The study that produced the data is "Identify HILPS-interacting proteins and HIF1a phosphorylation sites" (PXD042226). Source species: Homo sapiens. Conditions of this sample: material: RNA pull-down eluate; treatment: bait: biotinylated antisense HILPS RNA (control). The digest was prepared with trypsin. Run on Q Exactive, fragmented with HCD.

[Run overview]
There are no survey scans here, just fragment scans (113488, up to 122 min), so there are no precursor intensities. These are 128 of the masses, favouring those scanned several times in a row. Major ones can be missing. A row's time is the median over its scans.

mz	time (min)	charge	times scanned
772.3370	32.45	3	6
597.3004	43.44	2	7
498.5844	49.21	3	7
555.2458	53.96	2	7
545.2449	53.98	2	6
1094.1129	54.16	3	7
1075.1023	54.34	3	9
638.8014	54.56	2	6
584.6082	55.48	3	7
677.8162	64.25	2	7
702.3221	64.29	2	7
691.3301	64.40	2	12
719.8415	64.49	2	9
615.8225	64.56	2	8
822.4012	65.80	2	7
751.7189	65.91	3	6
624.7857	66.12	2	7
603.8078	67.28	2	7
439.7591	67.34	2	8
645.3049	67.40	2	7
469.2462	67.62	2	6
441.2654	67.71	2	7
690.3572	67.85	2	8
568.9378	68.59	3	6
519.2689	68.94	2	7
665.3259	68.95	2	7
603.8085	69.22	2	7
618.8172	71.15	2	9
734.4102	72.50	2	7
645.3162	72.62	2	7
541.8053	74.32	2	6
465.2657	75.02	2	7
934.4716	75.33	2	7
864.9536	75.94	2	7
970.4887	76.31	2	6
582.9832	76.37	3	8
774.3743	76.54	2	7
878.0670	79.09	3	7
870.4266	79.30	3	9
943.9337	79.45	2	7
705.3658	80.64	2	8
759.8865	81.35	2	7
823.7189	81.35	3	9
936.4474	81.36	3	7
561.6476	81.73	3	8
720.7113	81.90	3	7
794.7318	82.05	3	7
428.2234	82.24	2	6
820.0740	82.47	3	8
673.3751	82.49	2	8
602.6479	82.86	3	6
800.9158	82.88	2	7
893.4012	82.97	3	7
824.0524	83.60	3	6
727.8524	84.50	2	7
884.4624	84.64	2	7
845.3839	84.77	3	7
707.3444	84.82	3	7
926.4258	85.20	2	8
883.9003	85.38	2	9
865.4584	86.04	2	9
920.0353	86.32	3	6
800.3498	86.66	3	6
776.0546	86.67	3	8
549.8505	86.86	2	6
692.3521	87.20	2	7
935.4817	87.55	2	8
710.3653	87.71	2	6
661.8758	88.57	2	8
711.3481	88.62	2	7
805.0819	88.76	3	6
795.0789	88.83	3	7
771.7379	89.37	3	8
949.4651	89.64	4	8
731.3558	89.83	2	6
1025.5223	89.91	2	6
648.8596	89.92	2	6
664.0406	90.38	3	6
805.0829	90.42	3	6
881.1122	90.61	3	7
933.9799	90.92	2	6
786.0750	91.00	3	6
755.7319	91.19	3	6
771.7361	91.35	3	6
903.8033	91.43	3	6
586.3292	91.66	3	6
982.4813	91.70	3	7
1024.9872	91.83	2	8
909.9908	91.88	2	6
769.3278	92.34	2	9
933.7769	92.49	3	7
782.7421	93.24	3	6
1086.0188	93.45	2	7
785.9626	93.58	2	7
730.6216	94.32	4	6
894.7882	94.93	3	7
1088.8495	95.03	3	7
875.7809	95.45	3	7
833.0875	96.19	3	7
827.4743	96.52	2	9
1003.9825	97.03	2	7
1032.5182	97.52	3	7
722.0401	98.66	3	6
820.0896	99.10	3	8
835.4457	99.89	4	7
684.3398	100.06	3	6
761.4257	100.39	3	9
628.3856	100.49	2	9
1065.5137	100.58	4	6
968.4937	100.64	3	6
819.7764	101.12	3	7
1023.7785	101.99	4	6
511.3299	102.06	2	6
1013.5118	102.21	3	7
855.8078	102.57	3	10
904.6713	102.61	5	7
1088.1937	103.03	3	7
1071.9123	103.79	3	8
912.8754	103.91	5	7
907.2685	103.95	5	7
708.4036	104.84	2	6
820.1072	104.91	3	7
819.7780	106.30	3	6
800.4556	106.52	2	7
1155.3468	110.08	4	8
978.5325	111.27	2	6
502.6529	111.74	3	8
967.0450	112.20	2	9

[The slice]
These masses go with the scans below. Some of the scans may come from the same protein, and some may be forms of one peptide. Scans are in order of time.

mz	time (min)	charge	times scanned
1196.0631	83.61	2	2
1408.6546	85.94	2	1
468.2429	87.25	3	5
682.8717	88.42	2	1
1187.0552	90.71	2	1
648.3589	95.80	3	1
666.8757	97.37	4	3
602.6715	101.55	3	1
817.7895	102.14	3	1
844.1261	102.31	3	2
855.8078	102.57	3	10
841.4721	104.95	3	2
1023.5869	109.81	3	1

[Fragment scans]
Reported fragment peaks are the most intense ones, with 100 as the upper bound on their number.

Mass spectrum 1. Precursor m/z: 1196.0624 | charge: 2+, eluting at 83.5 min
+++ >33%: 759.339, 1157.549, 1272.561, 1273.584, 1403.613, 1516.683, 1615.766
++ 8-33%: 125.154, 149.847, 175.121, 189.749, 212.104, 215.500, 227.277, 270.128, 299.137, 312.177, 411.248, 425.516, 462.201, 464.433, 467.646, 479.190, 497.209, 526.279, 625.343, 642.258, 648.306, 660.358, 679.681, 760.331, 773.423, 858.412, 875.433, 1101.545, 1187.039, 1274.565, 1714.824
Fragment matches:
mz,ion
175.12,y1
312.18,y2
411.25,y3
526.28,y4
625.34,y5
1157.55,y10
1272.56,y11
1403.61,y12
1516.68,y13
1615.77,y14
1714.82,y15
875.43,b8
759.34,b7-NH3
858.41,b8-NH3
1101.55,b10-H2O
1273.58,b12-H2O
1274.57,b12-NH3
1187.04,precursor-H2O++
212.10,int PN
299.14,int SPN
462.20,int PNSY
Putative peptide: QSPNSYVVIMN[+0.9840]GSC[+57.0215]VEVDVHR
ID confidence: 99%
Next best: nothing close

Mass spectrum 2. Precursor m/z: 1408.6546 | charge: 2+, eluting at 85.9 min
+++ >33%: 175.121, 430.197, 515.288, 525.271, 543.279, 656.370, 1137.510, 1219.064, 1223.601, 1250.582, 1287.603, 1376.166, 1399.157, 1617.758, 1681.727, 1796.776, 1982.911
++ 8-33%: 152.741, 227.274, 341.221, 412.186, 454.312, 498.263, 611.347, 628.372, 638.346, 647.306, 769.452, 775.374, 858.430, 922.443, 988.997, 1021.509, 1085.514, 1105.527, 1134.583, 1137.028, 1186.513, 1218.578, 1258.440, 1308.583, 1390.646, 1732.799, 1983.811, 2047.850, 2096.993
Fragment matches:
mz,ion
175.12,y1
647.31,y5
922.44,y7
1085.51,y8
1287.60,y10
1681.73,y14
1796.78,y15
1137.03,y19++
1250.58,y22++
430.20,b5
543.28,b6
656.37,b7
769.45,b8
1134.58,b11
1021.51,y8-CH4SO
1223.60,y10-CH4SO
1617.76,y14-CH4SO
412.19,b5-H2O
525.27,b6-H2O
638.35,b7-H2O
515.29,a6
628.37,a7
1376.17,precursor-CH4SO++
1399.16,precursor-H2O++
341.22,int GGLL
Putative peptide: LSDGGLLLSYDGSSYTTYM[+15.9949]KEEVDR as its M+1 isotope
ID confidence: 99%
Next best: nothing close

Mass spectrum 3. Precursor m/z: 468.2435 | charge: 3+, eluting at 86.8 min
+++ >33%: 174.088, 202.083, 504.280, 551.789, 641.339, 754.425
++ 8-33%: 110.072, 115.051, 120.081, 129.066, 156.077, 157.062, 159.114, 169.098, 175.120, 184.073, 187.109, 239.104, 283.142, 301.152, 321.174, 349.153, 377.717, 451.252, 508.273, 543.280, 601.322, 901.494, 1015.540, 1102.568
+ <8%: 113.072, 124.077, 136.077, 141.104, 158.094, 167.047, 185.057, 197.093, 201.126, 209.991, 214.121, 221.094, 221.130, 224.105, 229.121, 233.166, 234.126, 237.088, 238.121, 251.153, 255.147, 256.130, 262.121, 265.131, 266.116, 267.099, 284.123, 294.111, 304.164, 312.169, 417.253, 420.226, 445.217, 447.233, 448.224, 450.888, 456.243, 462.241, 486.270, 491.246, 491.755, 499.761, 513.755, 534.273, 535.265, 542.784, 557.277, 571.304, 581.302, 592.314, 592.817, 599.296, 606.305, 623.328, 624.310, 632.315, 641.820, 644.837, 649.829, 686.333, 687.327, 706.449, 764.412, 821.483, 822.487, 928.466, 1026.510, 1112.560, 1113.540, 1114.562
Fragment matches:
mz,ion
175.12,y1
304.16,y2
504.28,y4
641.34,y5
321.17,y5++
754.43,y6
377.72,y6++
901.49,y7
451.25,y7++
1015.54,y8
508.27,y8++
1102.57,y9
551.79,y9++
601.32,y10++
644.84,y11++
202.08,b2
301.15,b3
158.09,y1-NH3
486.27,y4-H2O
623.33,y5-H2O
624.31,y5-NH3
312.17,y5-H2O++
499.76,y8-NH3++
542.78,y9-H2O++
543.28,y9-NH3++
592.31,y10-H2O++
184.07,b2-H2O
185.06,b2-NH3
283.14,b3-H2O
284.12,b3-NH3
174.09,a2
462.24,precursor-H2O+++
159.11,int SV-CO
169.10,int SV-H2O
187.11,int SV
201.13,int SL
234.13,int NF-CO
251.15,int LH
262.12,int NF
349.15,int SNF
448.22,int VSNF
110.07,H immonium
120.08,F immonium
592.82,y10-H2O++ M+1
Putative peptide: NSVSNFLHSLER
ID confidence: 99%
Next best: nothing close

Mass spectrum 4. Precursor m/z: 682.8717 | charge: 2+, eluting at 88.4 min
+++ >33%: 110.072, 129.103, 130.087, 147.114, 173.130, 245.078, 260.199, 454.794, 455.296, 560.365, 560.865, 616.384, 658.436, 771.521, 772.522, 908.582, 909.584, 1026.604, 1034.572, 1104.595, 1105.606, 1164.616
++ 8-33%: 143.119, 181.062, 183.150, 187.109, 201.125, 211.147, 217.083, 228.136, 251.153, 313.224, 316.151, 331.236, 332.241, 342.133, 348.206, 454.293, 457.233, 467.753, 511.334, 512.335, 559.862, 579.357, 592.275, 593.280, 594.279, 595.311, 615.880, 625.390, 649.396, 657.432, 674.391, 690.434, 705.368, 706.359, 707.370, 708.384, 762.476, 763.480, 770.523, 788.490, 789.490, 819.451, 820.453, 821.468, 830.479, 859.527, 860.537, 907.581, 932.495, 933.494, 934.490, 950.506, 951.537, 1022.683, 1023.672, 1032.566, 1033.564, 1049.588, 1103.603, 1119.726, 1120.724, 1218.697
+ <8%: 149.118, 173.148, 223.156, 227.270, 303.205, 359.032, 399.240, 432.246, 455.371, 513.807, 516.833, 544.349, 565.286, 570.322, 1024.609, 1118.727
Fragment matches:
mz,ion
147.11,y1
303.21,y3
432.25,y4
595.31,y5
708.38,y6
821.47,y7
950.51,y8
1049.59,y9
1164.62,y10
201.13,b2
316.15,b3
933.49,b8
129.10,y1-H2O
130.09,y1-NH3
932.50,y8-H2O
1032.57,y9-NH3
173.13,a2
Putative peptide: TVDVELIYEGVK
ID confidence: 99%
Next best: nothing close

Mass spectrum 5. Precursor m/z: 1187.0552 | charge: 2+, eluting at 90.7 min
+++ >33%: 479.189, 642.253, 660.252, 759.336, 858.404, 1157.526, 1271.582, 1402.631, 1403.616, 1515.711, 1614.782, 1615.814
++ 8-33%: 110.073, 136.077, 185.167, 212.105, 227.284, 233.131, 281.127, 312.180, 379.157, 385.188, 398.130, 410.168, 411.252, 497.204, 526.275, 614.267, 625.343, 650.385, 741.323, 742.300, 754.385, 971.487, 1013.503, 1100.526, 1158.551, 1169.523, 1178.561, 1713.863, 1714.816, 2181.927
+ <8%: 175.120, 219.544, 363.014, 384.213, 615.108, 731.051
Relative to scan 1, the neutral mass is about 18.01 Da lighter. Recurring here: that scan's y1, y2, y3, y4, y5 and y10.
Fragment matches:
mz,ion
175.12,y1
312.18,y2
411.25,y3
526.28,y4
625.34,y5
754.39,y6
1013.50,y8
1100.53,y9
1157.53,y10
1271.58,y11
1402.63,y12
1515.71,y13
1614.78,y14
1713.86,y15
410.17,b4
497.20,b5
660.25,b6
759.34,b7
858.40,b8
971.49,b9
479.19,b5-H2O
642.25,b6-H2O
741.32,b7-H2O
742.30,b7-NH3
2181.93,b20-NH3
1178.56,precursor-NH3++
212.11,int PN
110.07,H immonium
136.08,Y immonium
Putative peptide: [-17.0265]-QSPNSYVVIMNGSC[+57.0215]VEVDVHR
ID confidence: 99%
Next best: nothing close

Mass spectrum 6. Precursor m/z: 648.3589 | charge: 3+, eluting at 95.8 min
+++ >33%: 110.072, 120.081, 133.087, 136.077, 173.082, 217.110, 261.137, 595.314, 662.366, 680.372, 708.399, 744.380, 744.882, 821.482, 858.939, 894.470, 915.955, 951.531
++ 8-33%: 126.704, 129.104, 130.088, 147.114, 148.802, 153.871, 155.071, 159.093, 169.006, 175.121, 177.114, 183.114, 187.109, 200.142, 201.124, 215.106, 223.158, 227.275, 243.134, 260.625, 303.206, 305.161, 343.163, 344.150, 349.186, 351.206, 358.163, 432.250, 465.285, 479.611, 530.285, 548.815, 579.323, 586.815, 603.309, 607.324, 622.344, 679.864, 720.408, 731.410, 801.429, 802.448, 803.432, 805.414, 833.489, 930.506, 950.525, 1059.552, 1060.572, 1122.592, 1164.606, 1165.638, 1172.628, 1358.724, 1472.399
Compared with scan 4, the neutral mass is about 578.33 Da heavier. The peaks in common include scan 4's y1, y3, y4, y5, y6, y7, y8 and y10. Moved by the same mass: scan 4's b3 to 894.47 (b8 here).
Fragment matches:
mz,ion
147.11,y1
303.21,y3
432.25,y4
595.31,y5
708.40,y6
821.48,y7
950.53,y8
1164.61,y10
465.29,b4
579.32,b5
680.37,b6
894.47,b8
1122.59,b10
129.10,y1-H2O
130.09,y1-NH3
662.37,b6-H2O
344.15,int DVE
110.07,H immonium
136.08,Y immonium
951.53,y8 M+1
Putative peptide: HTLLNTVDVELIYEGVK
ID confidence: 99%
Next best: nothing close

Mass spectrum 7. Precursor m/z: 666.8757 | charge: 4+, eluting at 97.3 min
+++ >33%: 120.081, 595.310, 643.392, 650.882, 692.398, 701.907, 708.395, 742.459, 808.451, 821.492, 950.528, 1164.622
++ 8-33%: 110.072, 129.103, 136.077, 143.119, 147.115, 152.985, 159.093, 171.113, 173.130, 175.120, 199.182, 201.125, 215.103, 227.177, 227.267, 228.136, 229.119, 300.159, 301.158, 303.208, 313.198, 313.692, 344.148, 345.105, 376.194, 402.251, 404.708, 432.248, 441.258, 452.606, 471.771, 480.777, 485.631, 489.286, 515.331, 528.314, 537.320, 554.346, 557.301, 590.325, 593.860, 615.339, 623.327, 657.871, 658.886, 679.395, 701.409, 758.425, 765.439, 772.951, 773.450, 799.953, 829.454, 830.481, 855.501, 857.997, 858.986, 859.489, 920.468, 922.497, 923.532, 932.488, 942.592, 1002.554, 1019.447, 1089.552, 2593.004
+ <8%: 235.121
Relative to scan 6, this peptide measures about 721.42 Da heavier. Recurring here: scan 6's y1, y3, y4, y5, y6, y7, y8 and y10.
Fragment matches:
mz,ion
147.12,y1
303.21,y3
432.25,y4
595.31,y5
708.40,y6
821.49,y7
950.53,y8
1164.62,y10
441.26,b4
554.35,b5
859.49,b8
480.78,b9++
537.32,b10++
593.86,b11++
650.88,b12++
701.41,b13++
808.45,b15++
858.00,b16++
922.50,b17++
615.34,b17+++
129.10,y1-H2O
471.77,b9-H2O++
528.31,b10-H2O++
692.40,b13-H2O++
799.95,b15-NH3++
173.13,int TV-CO
199.18,int LL-CO
201.13,int TV
215.10,int VD
227.18,int LL
228.14,int QV
229.12,int VE
344.15,int DVE
110.07,H immonium
136.08,Y immonium
701.91,b13++ M+1
Putative peptide: RGQVLPAHTLLNTVDVELIYEGVK
ID confidence: 99%
Next best: nothing close

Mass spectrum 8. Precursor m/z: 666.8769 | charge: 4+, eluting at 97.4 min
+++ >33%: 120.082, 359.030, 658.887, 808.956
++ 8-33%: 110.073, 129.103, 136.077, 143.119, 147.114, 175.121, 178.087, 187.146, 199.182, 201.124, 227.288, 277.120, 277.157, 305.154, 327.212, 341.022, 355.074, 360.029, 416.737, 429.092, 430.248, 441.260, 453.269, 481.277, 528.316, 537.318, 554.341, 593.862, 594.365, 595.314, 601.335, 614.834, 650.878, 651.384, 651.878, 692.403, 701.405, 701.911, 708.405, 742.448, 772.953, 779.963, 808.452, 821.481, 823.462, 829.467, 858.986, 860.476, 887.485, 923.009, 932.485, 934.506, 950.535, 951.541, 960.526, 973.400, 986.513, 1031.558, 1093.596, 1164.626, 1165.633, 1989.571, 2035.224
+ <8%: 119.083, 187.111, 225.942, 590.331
Same precursor as scan 7 and at about the same time. The peaks in common include scan 7's b13++, b15++, y1, y5, y6, y7, y8 and y10.
Fragment matches:
mz,ion
147.11,y1
595.31,y5
708.41,y6
821.48,y7
950.54,y8
1164.63,y10
441.26,b4
554.34,b5
651.38,b6
430.25,b8++
960.53,b9
537.32,b10++
593.86,b11++
650.88,b12++
701.41,b13++
808.45,b15++
129.10,y1-H2O
528.32,b10-H2O++
692.40,b13-H2O++
110.07,H immonium
136.08,Y immonium
594.37,b11++ M+1
701.91,b13++ M+1
808.96,b15++ M+1
1165.63,y10 M+1
Putative peptide: RGQVLPAHTLLNTVDVELIYEGVK
ID confidence: 99%
Next best: nothing close

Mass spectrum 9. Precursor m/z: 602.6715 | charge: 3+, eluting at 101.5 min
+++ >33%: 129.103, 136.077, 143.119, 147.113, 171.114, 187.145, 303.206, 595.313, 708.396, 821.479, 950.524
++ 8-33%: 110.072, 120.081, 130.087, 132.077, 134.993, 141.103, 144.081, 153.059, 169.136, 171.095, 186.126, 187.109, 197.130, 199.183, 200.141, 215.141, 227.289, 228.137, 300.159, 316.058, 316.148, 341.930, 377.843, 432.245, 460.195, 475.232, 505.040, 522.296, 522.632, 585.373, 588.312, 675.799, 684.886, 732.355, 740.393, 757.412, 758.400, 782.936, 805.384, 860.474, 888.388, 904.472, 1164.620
Relative to scan 6, the neutral mass is about 137.06 Da lighter. Shared peaks include that scan's y1, y3, y4, y5, y6, y7, y8 and y10. Shifted by that mass: that scan's b8 to 757.41 (b7 here).
Fragment matches:
mz,ion
147.11,y1
303.21,y3
432.25,y4
595.31,y5
708.40,y6
821.48,y7
950.52,y8
1164.62,y10
215.14,b2
757.41,b7
129.10,y1-H2O
130.09,y1-NH3
197.13,b2-H2O
740.39,b7-NH3
187.15,a2
200.14,int LN-CO
228.14,int LN
136.08,Y immonium
Putative peptide: TLLNTVDVELIYEGVK
ID confidence: 99%
Next best: nothing close

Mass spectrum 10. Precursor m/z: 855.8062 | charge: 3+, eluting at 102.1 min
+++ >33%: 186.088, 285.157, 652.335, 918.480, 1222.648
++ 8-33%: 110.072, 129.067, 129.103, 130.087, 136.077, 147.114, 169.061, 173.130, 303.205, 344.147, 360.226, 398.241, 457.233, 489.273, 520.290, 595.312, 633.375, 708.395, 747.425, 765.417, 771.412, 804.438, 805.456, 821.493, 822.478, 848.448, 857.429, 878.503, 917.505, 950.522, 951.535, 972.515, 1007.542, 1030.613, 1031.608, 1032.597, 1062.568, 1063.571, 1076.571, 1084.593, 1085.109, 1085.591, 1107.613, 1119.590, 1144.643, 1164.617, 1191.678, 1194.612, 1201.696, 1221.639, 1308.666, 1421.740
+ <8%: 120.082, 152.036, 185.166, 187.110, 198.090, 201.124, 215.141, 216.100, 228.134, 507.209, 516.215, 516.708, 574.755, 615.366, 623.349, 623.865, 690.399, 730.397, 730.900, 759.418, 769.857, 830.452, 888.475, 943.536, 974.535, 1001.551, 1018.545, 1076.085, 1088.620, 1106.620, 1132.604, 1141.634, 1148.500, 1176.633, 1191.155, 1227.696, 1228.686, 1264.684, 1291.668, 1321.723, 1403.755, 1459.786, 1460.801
Fragment matches:
mz,ion
147.11,y1
303.21,y3
489.27,y4
652.34,y5
765.42,y6
878.50,y7
1007.54,y8
1106.62,y9
1221.64,y10
1421.74,y12
1084.59,y19++
186.09,b2
285.16,b3
398.24,b4
804.44,b8
1030.61,b10
1144.64,b11
623.35,b12++
1459.79,b14
730.40,b14++
129.10,y1-H2O
130.09,y1-NH3
1088.62,y9-H2O
1403.76,y12-H2O
1076.09,y19-NH3++
1132.60,y20-NH3++
169.06,b2-NH3
1227.70,b12-H2O
1228.69,b12-NH3
771.41,b15-NH3++
173.13,int TV-CO
198.09,int NT-H2O
201.12,int TV
215.14,int TL
216.10,int NT
228.13,int QV
344.15,int DVE
457.23,int DVEL
520.29,int PAHTL
633.38,int PAHTLL
110.07,H immonium
136.08,Y immonium
730.90,b14++ M+1
1031.61,b10 M+1
1222.65,y10 M+1
1460.80,b14 M+1
Putative peptide: GQVLPAHTLLNTVDVELIYE[+57.0215]GVK
ID confidence: 70%
Next best: nothing close

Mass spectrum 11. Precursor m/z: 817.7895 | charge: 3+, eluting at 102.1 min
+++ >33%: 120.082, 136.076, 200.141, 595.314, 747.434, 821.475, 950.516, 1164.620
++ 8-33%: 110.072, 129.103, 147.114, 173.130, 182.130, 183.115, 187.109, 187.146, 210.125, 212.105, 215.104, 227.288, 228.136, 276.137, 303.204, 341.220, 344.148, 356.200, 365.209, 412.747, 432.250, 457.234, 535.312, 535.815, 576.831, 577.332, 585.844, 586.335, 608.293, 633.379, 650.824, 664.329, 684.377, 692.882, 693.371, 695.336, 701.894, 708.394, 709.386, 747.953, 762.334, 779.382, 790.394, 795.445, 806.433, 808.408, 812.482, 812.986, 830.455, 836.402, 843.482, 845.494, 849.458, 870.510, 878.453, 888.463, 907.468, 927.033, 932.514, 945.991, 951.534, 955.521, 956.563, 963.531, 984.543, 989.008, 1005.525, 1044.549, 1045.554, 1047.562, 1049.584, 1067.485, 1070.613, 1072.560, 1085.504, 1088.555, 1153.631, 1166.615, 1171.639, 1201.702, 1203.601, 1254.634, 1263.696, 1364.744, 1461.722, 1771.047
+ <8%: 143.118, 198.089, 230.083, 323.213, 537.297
Relative to scan 7, this peptide measures about 213.13 Da lighter. Shared peaks include that scan's y1, y3, y4, y5, y6, y7, y8 and y10. Moved by the same mass, divided by the ion's charge: that scan's b4 to 228.14 (b2 here), b5 to 341.22 (b3 here), b15++ to 701.89 (b13++ here).
Fragment matches:
mz,ion
147.11,y1
303.20,y3
432.25,y4
595.31,y5
708.39,y6
821.48,y7
950.52,y8
1049.58,y9
1164.62,y10
1263.70,y11
1364.74,y12
228.14,b2
341.22,b3
701.89,b13++
129.10,y1-H2O
932.51,y8-H2O
1461.72,y13-NH3
963.53,y17-NH3++
1047.56,y19-NH3++
1153.63,y21-NH3++
210.13,b2-H2O
323.21,b3-H2O
365.21,b7-H2O++
843.48,b8-NH3
956.56,b9-NH3
1070.61,b10-NH3
535.31,b10-H2O++
1171.64,b11-NH3
585.84,b11-H2O++
586.34,b11-NH3++
692.88,b13-H2O++
693.37,b13-NH3++
200.14,a2
187.11,int VD-CO
215.10,int VD
344.15,int DVE
457.23,int DVEL
633.38,int PAHTLL
110.07,H immonium
136.08,Y immonium
Putative peptide: QVLPAHTLLNTVDVELIYEGVK
ID confidence: 99%
Next best: nothing close

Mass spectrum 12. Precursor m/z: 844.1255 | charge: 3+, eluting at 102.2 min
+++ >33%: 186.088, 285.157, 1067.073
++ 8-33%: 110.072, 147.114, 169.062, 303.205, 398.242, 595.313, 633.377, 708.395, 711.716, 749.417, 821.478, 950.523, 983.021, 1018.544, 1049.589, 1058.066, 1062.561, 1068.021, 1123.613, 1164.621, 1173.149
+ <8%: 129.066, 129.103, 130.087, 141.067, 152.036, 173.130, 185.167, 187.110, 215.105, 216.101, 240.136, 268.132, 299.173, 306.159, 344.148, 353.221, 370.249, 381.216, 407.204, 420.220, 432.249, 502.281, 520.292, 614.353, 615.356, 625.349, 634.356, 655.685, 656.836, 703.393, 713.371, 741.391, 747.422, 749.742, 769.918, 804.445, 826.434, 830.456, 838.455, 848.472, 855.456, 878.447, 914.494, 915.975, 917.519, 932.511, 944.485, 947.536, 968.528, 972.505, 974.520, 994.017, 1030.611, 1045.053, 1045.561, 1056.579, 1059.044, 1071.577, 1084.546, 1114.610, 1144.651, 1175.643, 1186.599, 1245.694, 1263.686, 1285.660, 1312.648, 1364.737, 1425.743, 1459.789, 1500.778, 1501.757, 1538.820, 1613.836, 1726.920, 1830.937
Compared with scan 11, the neutral mass is about 79.01 Da heavier. Recurring here: that scan's y1, y3, y4, y5, y6 and y7.
Fragment matches:
mz,ion
147.11,y1
303.21,y3
432.25,y4
595.31,y5
708.40,y6
821.48,y7
972.51,y8
1071.58,y9
1186.60,y10
1285.66,y11
1500.78,y13
1613.84,y14
1726.92,y15
914.49,y16++
983.02,y17++
1018.54,y18++
1067.07,y19++
1123.61,y20++
1173.15,y21++
186.09,b2
285.16,b3
398.24,b4
703.39,b7
804.45,b8
917.52,b9
1030.61,b10
1144.65,b11
1245.69,b12
1459.79,b14
855.46,b16++
968.53,b18++
129.10,y1-H2O
130.09,y1-NH3
974.52,y17-NH3++
1058.07,y19-H2O++
1114.61,y20-H2O++
1164.62,y21-NH3++
169.06,b2-NH3
268.13,b3-NH3
381.22,b4-NH3
614.35,b12-H2O++
370.25,a4
838.46,precursor-NH3+++
187.11,int VD-CO
215.11,int VD
216.10,int NT
306.16,int PAH
407.20,int PAHT
520.29,int PAHTL
633.38,int PAHTLL
110.07,H immonium
Putative peptide: GQVLPAHTLLNTVDVELIYEGVK + a sodium ion in place of a proton (+21.982 Da) (site open)
ID confidence: 90%
Next best: nothing close

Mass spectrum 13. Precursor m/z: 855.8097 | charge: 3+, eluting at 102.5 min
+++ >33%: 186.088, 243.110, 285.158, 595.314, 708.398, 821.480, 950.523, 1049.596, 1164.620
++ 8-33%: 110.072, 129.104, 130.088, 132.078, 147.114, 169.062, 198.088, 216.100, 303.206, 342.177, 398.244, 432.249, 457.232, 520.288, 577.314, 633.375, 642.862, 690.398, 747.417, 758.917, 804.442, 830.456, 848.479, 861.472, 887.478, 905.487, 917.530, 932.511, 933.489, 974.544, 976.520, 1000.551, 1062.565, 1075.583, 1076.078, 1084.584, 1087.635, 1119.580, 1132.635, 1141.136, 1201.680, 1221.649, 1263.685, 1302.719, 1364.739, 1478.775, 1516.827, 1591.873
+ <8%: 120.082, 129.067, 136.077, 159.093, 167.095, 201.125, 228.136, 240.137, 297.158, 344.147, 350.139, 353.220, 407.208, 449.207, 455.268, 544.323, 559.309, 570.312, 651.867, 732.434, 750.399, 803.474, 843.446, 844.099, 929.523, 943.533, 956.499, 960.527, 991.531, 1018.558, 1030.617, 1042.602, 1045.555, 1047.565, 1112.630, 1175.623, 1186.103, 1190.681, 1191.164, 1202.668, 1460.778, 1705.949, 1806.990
Compared with scan 12, this peptide measures about 35.05 Da heavier. Recurring here: scan 12's b3, b4, y1, y3, y4, y5, y6 and y7. Moved by the same mass, divided by the ion's charge: that scan's y17++ to 1000.55, y19++ to 1084.58, y20++ to 1141.14, y21++ to 1190.68.
Fragment matches:
mz,ion
147.11,y1
303.21,y3
432.25,y4
595.31,y5
708.40,y6
821.48,y7
950.52,y8
1049.60,y9
1164.62,y10
1263.69,y11
1364.74,y12
1478.78,y13
1591.87,y14
1000.55,y17++
1084.58,y19++
1141.14,y20++
1190.68,y21++
186.09,b2
285.16,b3
398.24,b4
861.47,b8
974.54,b9
1087.64,b10
544.32,b10++
1201.68,b11
1302.72,b12
651.87,b12++
1516.83,b14
758.92,b14++
929.52,b17++
129.10,y1-H2O
130.09,y1-NH3
690.40,y6-H2O
803.47,y7-H2O
932.51,y8-H2O
933.49,y8-NH3
1460.78,y13-H2O
991.53,y17-H2O++
1075.58,y19-H2O++
1076.08,y19-NH3++
1132.64,y20-NH3++
169.06,b2-NH3
843.45,b8-H2O
642.86,b12-H2O++
750.40,b14-NH3++
198.09,int NT-H2O
201.13,int TV
216.10,int NT
228.14,int QV
344.15,int DVE
350.14,int YEG
449.21,int YEGV
457.23,int DVEL
577.31,int PAH[+57.0215]TL
110.07,H immonium
136.08,Y immonium
Putative peptide: GQVLPAH[+57.0215]TLLNTVDVELIYEGVK
ID confidence: 70%
Next best: nothing close

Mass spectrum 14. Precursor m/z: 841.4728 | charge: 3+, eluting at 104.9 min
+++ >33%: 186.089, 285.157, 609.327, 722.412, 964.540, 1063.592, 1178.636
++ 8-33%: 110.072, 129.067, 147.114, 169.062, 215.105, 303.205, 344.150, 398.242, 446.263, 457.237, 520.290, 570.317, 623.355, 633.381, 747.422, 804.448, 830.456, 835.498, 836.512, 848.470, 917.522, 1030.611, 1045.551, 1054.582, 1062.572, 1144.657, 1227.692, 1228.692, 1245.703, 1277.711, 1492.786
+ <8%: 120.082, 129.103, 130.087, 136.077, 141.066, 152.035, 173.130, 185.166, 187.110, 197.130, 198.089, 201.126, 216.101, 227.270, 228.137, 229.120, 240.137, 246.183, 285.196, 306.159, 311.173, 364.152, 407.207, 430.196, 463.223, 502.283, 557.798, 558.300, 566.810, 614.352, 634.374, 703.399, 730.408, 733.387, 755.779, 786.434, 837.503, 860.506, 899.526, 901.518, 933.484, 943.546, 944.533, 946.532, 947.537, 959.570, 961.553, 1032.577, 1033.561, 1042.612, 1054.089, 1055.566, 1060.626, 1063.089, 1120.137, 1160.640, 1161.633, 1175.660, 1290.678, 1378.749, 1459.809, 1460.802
Relative to scan 12, the neutral mass is about 7.96 Da lighter. The peaks in common include scan 12's b8, b9, b10, b11, b12, b14, y1 and y3. Shifted by that mass, divided by the ion's charge: scan 12's y8 to 964.54, y10 to 1178.64, y11 to 1277.71, y19++ to 1063.09.
Fragment matches:
mz,ion
147.11,y1
246.18,y2
303.21,y3
446.26,y4
609.33,y5
722.41,y6
835.50,y7
964.54,y8
1178.64,y10
1277.71,y11
1378.75,y12
1492.79,y13
1063.09,y19++
186.09,b2
285.16,b3
398.24,b4
703.40,b7
804.45,b8
917.52,b9
1030.61,b10
1144.66,b11
1245.70,b12
623.36,b12++
1459.81,b14
730.41,b14++
129.10,y1-H2O
130.09,y1-NH3
285.20,y3-H2O
946.53,y8-H2O
1054.09,y19-H2O++
1054.58,y19-NH3++
169.06,b2-NH3
786.43,b8-H2O
1227.69,b12-H2O
614.35,b12-H2O++
173.13,int TV-CO
187.11,int VD-CO
198.09,int NT-H2O
201.13,int TV
215.11,int VD
216.10,int NT
228.14,int QV
229.12,int VE
306.16,int PAH
344.15,int DVE
364.15,int YE[+14.0157]G
407.21,int PAHT
430.20,int NTVD
463.22,int YE[+14.0157]GV
520.29,int PAHTL
110.07,H immonium
136.08,Y immonium
1228.69,b12-H2O M+1
1460.80,b14 M+1
Putative peptide: GQVLPAHTLLNTVDVELIYE[+14.0157]GVK
ID confidence: 90%
Next best: nothing close

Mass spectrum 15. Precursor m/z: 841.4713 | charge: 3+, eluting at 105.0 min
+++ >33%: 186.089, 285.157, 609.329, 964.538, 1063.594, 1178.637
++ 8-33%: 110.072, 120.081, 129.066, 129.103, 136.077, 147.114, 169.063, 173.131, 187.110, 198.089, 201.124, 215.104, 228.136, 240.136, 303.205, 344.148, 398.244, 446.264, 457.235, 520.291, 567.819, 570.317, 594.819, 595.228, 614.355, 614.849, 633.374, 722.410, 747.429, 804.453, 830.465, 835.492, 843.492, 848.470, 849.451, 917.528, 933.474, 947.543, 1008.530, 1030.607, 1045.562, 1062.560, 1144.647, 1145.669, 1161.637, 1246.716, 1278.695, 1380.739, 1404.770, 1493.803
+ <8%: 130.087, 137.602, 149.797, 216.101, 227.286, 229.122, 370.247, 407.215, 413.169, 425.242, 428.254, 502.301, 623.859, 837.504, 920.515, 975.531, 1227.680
Same precursor as scan 14 and at about the same time. The peaks in common include scan 14's y1, y3, y4, y5, y6, y7, y8 and y10.
Fragment matches:
mz,ion
147.11,y1
303.21,y3
446.26,y4
609.33,y5
722.41,y6
835.49,y7
964.54,y8
1063.59,y9
1178.64,y10
186.09,b2
285.16,b3
398.24,b4
804.45,b8
917.53,b9
1030.61,b10
1144.65,b11
129.10,y1-H2O
130.09,y1-NH3
428.25,y4-H2O
169.06,b2-NH3
1227.68,b12-H2O
614.36,b12-H2O++
614.85,b12-NH3++
370.25,a4
173.13,int TV-CO
187.11,int VD-CO
198.09,int NT-H2O
201.12,int TV
215.10,int VD
216.10,int NT
228.14,int QV
344.15,int DVE
457.24,int DVEL
520.29,int PAHTL
633.37,int PAHTLL
110.07,H immonium
136.08,Y immonium
Putative peptide: GQVLPAHTLLNTVDVELIYE[+14.0157]GVK
ID confidence: 90%
Next best: nothing close

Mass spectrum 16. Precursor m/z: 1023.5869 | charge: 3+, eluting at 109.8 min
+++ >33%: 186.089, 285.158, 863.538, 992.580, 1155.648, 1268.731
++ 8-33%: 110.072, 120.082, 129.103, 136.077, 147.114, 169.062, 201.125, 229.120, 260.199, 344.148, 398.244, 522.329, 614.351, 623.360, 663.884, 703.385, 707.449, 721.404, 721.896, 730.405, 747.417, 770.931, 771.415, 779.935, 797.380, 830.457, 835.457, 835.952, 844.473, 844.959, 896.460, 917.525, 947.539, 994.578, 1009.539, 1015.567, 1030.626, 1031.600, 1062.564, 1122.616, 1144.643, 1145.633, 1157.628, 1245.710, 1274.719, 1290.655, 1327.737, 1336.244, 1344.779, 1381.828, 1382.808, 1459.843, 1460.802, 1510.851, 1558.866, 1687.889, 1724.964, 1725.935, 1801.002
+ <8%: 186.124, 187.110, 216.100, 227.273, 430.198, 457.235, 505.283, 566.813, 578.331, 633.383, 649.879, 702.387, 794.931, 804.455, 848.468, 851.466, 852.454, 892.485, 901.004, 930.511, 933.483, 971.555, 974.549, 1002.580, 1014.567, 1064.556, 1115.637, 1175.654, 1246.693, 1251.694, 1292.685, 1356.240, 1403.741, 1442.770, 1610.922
Compared with scan 12, the neutral mass is about 538.38 Da heavier. Shared peaks include that scan's b4, b7, b8, b9, b10, b11, b12 and y1. Moved by the same mass, divided by the ion's charge: scan 12's y10 to 1724.96 (y14 here), y19++ to 1336.24 (y23++ here).
Fragment matches:
mz,ion
147.11,y1
260.20,y2
522.33,y4
707.45,y5
863.54,y7
992.58,y8
1155.65,y9
578.33,y9++
1268.73,y10
1381.83,y11
1510.85,y12
1724.96,y14
1336.24,y23++
186.09,b2
285.16,b3
398.24,b4
703.39,b7
804.46,b8
917.53,b9
1030.63,b10
1144.64,b11
1245.71,b12
623.36,b12++
1344.78,b13
730.41,b14++
1558.87,b15
779.94,b15++
1687.89,b16
844.47,b16++
1801.00,b17
901.00,b17++
129.10,y1-H2O
1251.69,y10-NH3
747.42,y12-NH3++
169.06,b2-NH3
614.35,b12-H2O++
1327.74,b13-NH3
663.88,b13-H2O++
1442.77,b14-NH3
721.40,b14-H2O++
721.90,b14-NH3++
770.93,b15-H2O++
771.42,b15-NH3++
835.46,b16-H2O++
835.95,b16-NH3++
892.49,b17-NH3++
201.13,int TV
216.10,int NT
229.12,int VE
344.15,int DVE
430.20,int NTVD
457.24,int DVEL
505.28,int GVK[+57.0215]Y
110.07,H immonium
136.08,Y immonium
Putative peptide: GQVLPAHTLLNTVDVELIYEGVK[+57.0215]YVLK
ID confidence: 90%
Next best: nothing close

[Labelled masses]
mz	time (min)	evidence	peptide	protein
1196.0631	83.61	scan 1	QSPNSYVVIMN[+0.9840]GSC[+57.0215]VEVDVHR	ACACA
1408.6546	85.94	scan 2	LSDGGLLLSYDGSSYTTYM[+15.9949]KEEVDR as its M+1 isotope	ACACA
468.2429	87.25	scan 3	NSVSNFLHSLER	ACACA
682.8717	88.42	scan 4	TVDVELIYEGVK	ACACA
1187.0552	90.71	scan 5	[-17.0265]-QSPNSYVVIMNGSC[+57.0215]VEVDVHR	ACACA
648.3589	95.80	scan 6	HTLLNTVDVELIYEGVK	ACACA
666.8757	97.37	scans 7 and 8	RGQVLPAHTLLNTVDVELIYEGVK	ACACA
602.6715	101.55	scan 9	TLLNTVDVELIYEGVK	ACACA
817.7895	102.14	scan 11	QVLPAHTLLNTVDVELIYEGVK	ACACA
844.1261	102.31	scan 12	GQVLPAHTLLNTVDVELIYEGVK and a sodium ion in place of a proton (+21.982 Da), position not fixed by the fragments	ACACA
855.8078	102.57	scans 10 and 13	GQVLPAH[+57.0215]TLLNTVDVELIYEGVK (uncertain)	ACACA, if the peptide is right
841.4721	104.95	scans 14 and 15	GQVLPAHTLLNTVDVELIYE[+14.0157]GVK	ACACA
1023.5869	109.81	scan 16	GQVLPAHTLLNTVDVELIYEGVK[+57.0215]YVLK	ACACA

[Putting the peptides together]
- Scans 1, 2, 3, 4, 5, 6, 7, 8, 9, 11, 12, 14, 15 and 16: 10 peptides of Acetyl-CoA carboxylase 1 (ACACA, Q13085). These scans cover residues 646-684 and 688-733 of its 2346 residues. Scans 10 and 13 may belong here too.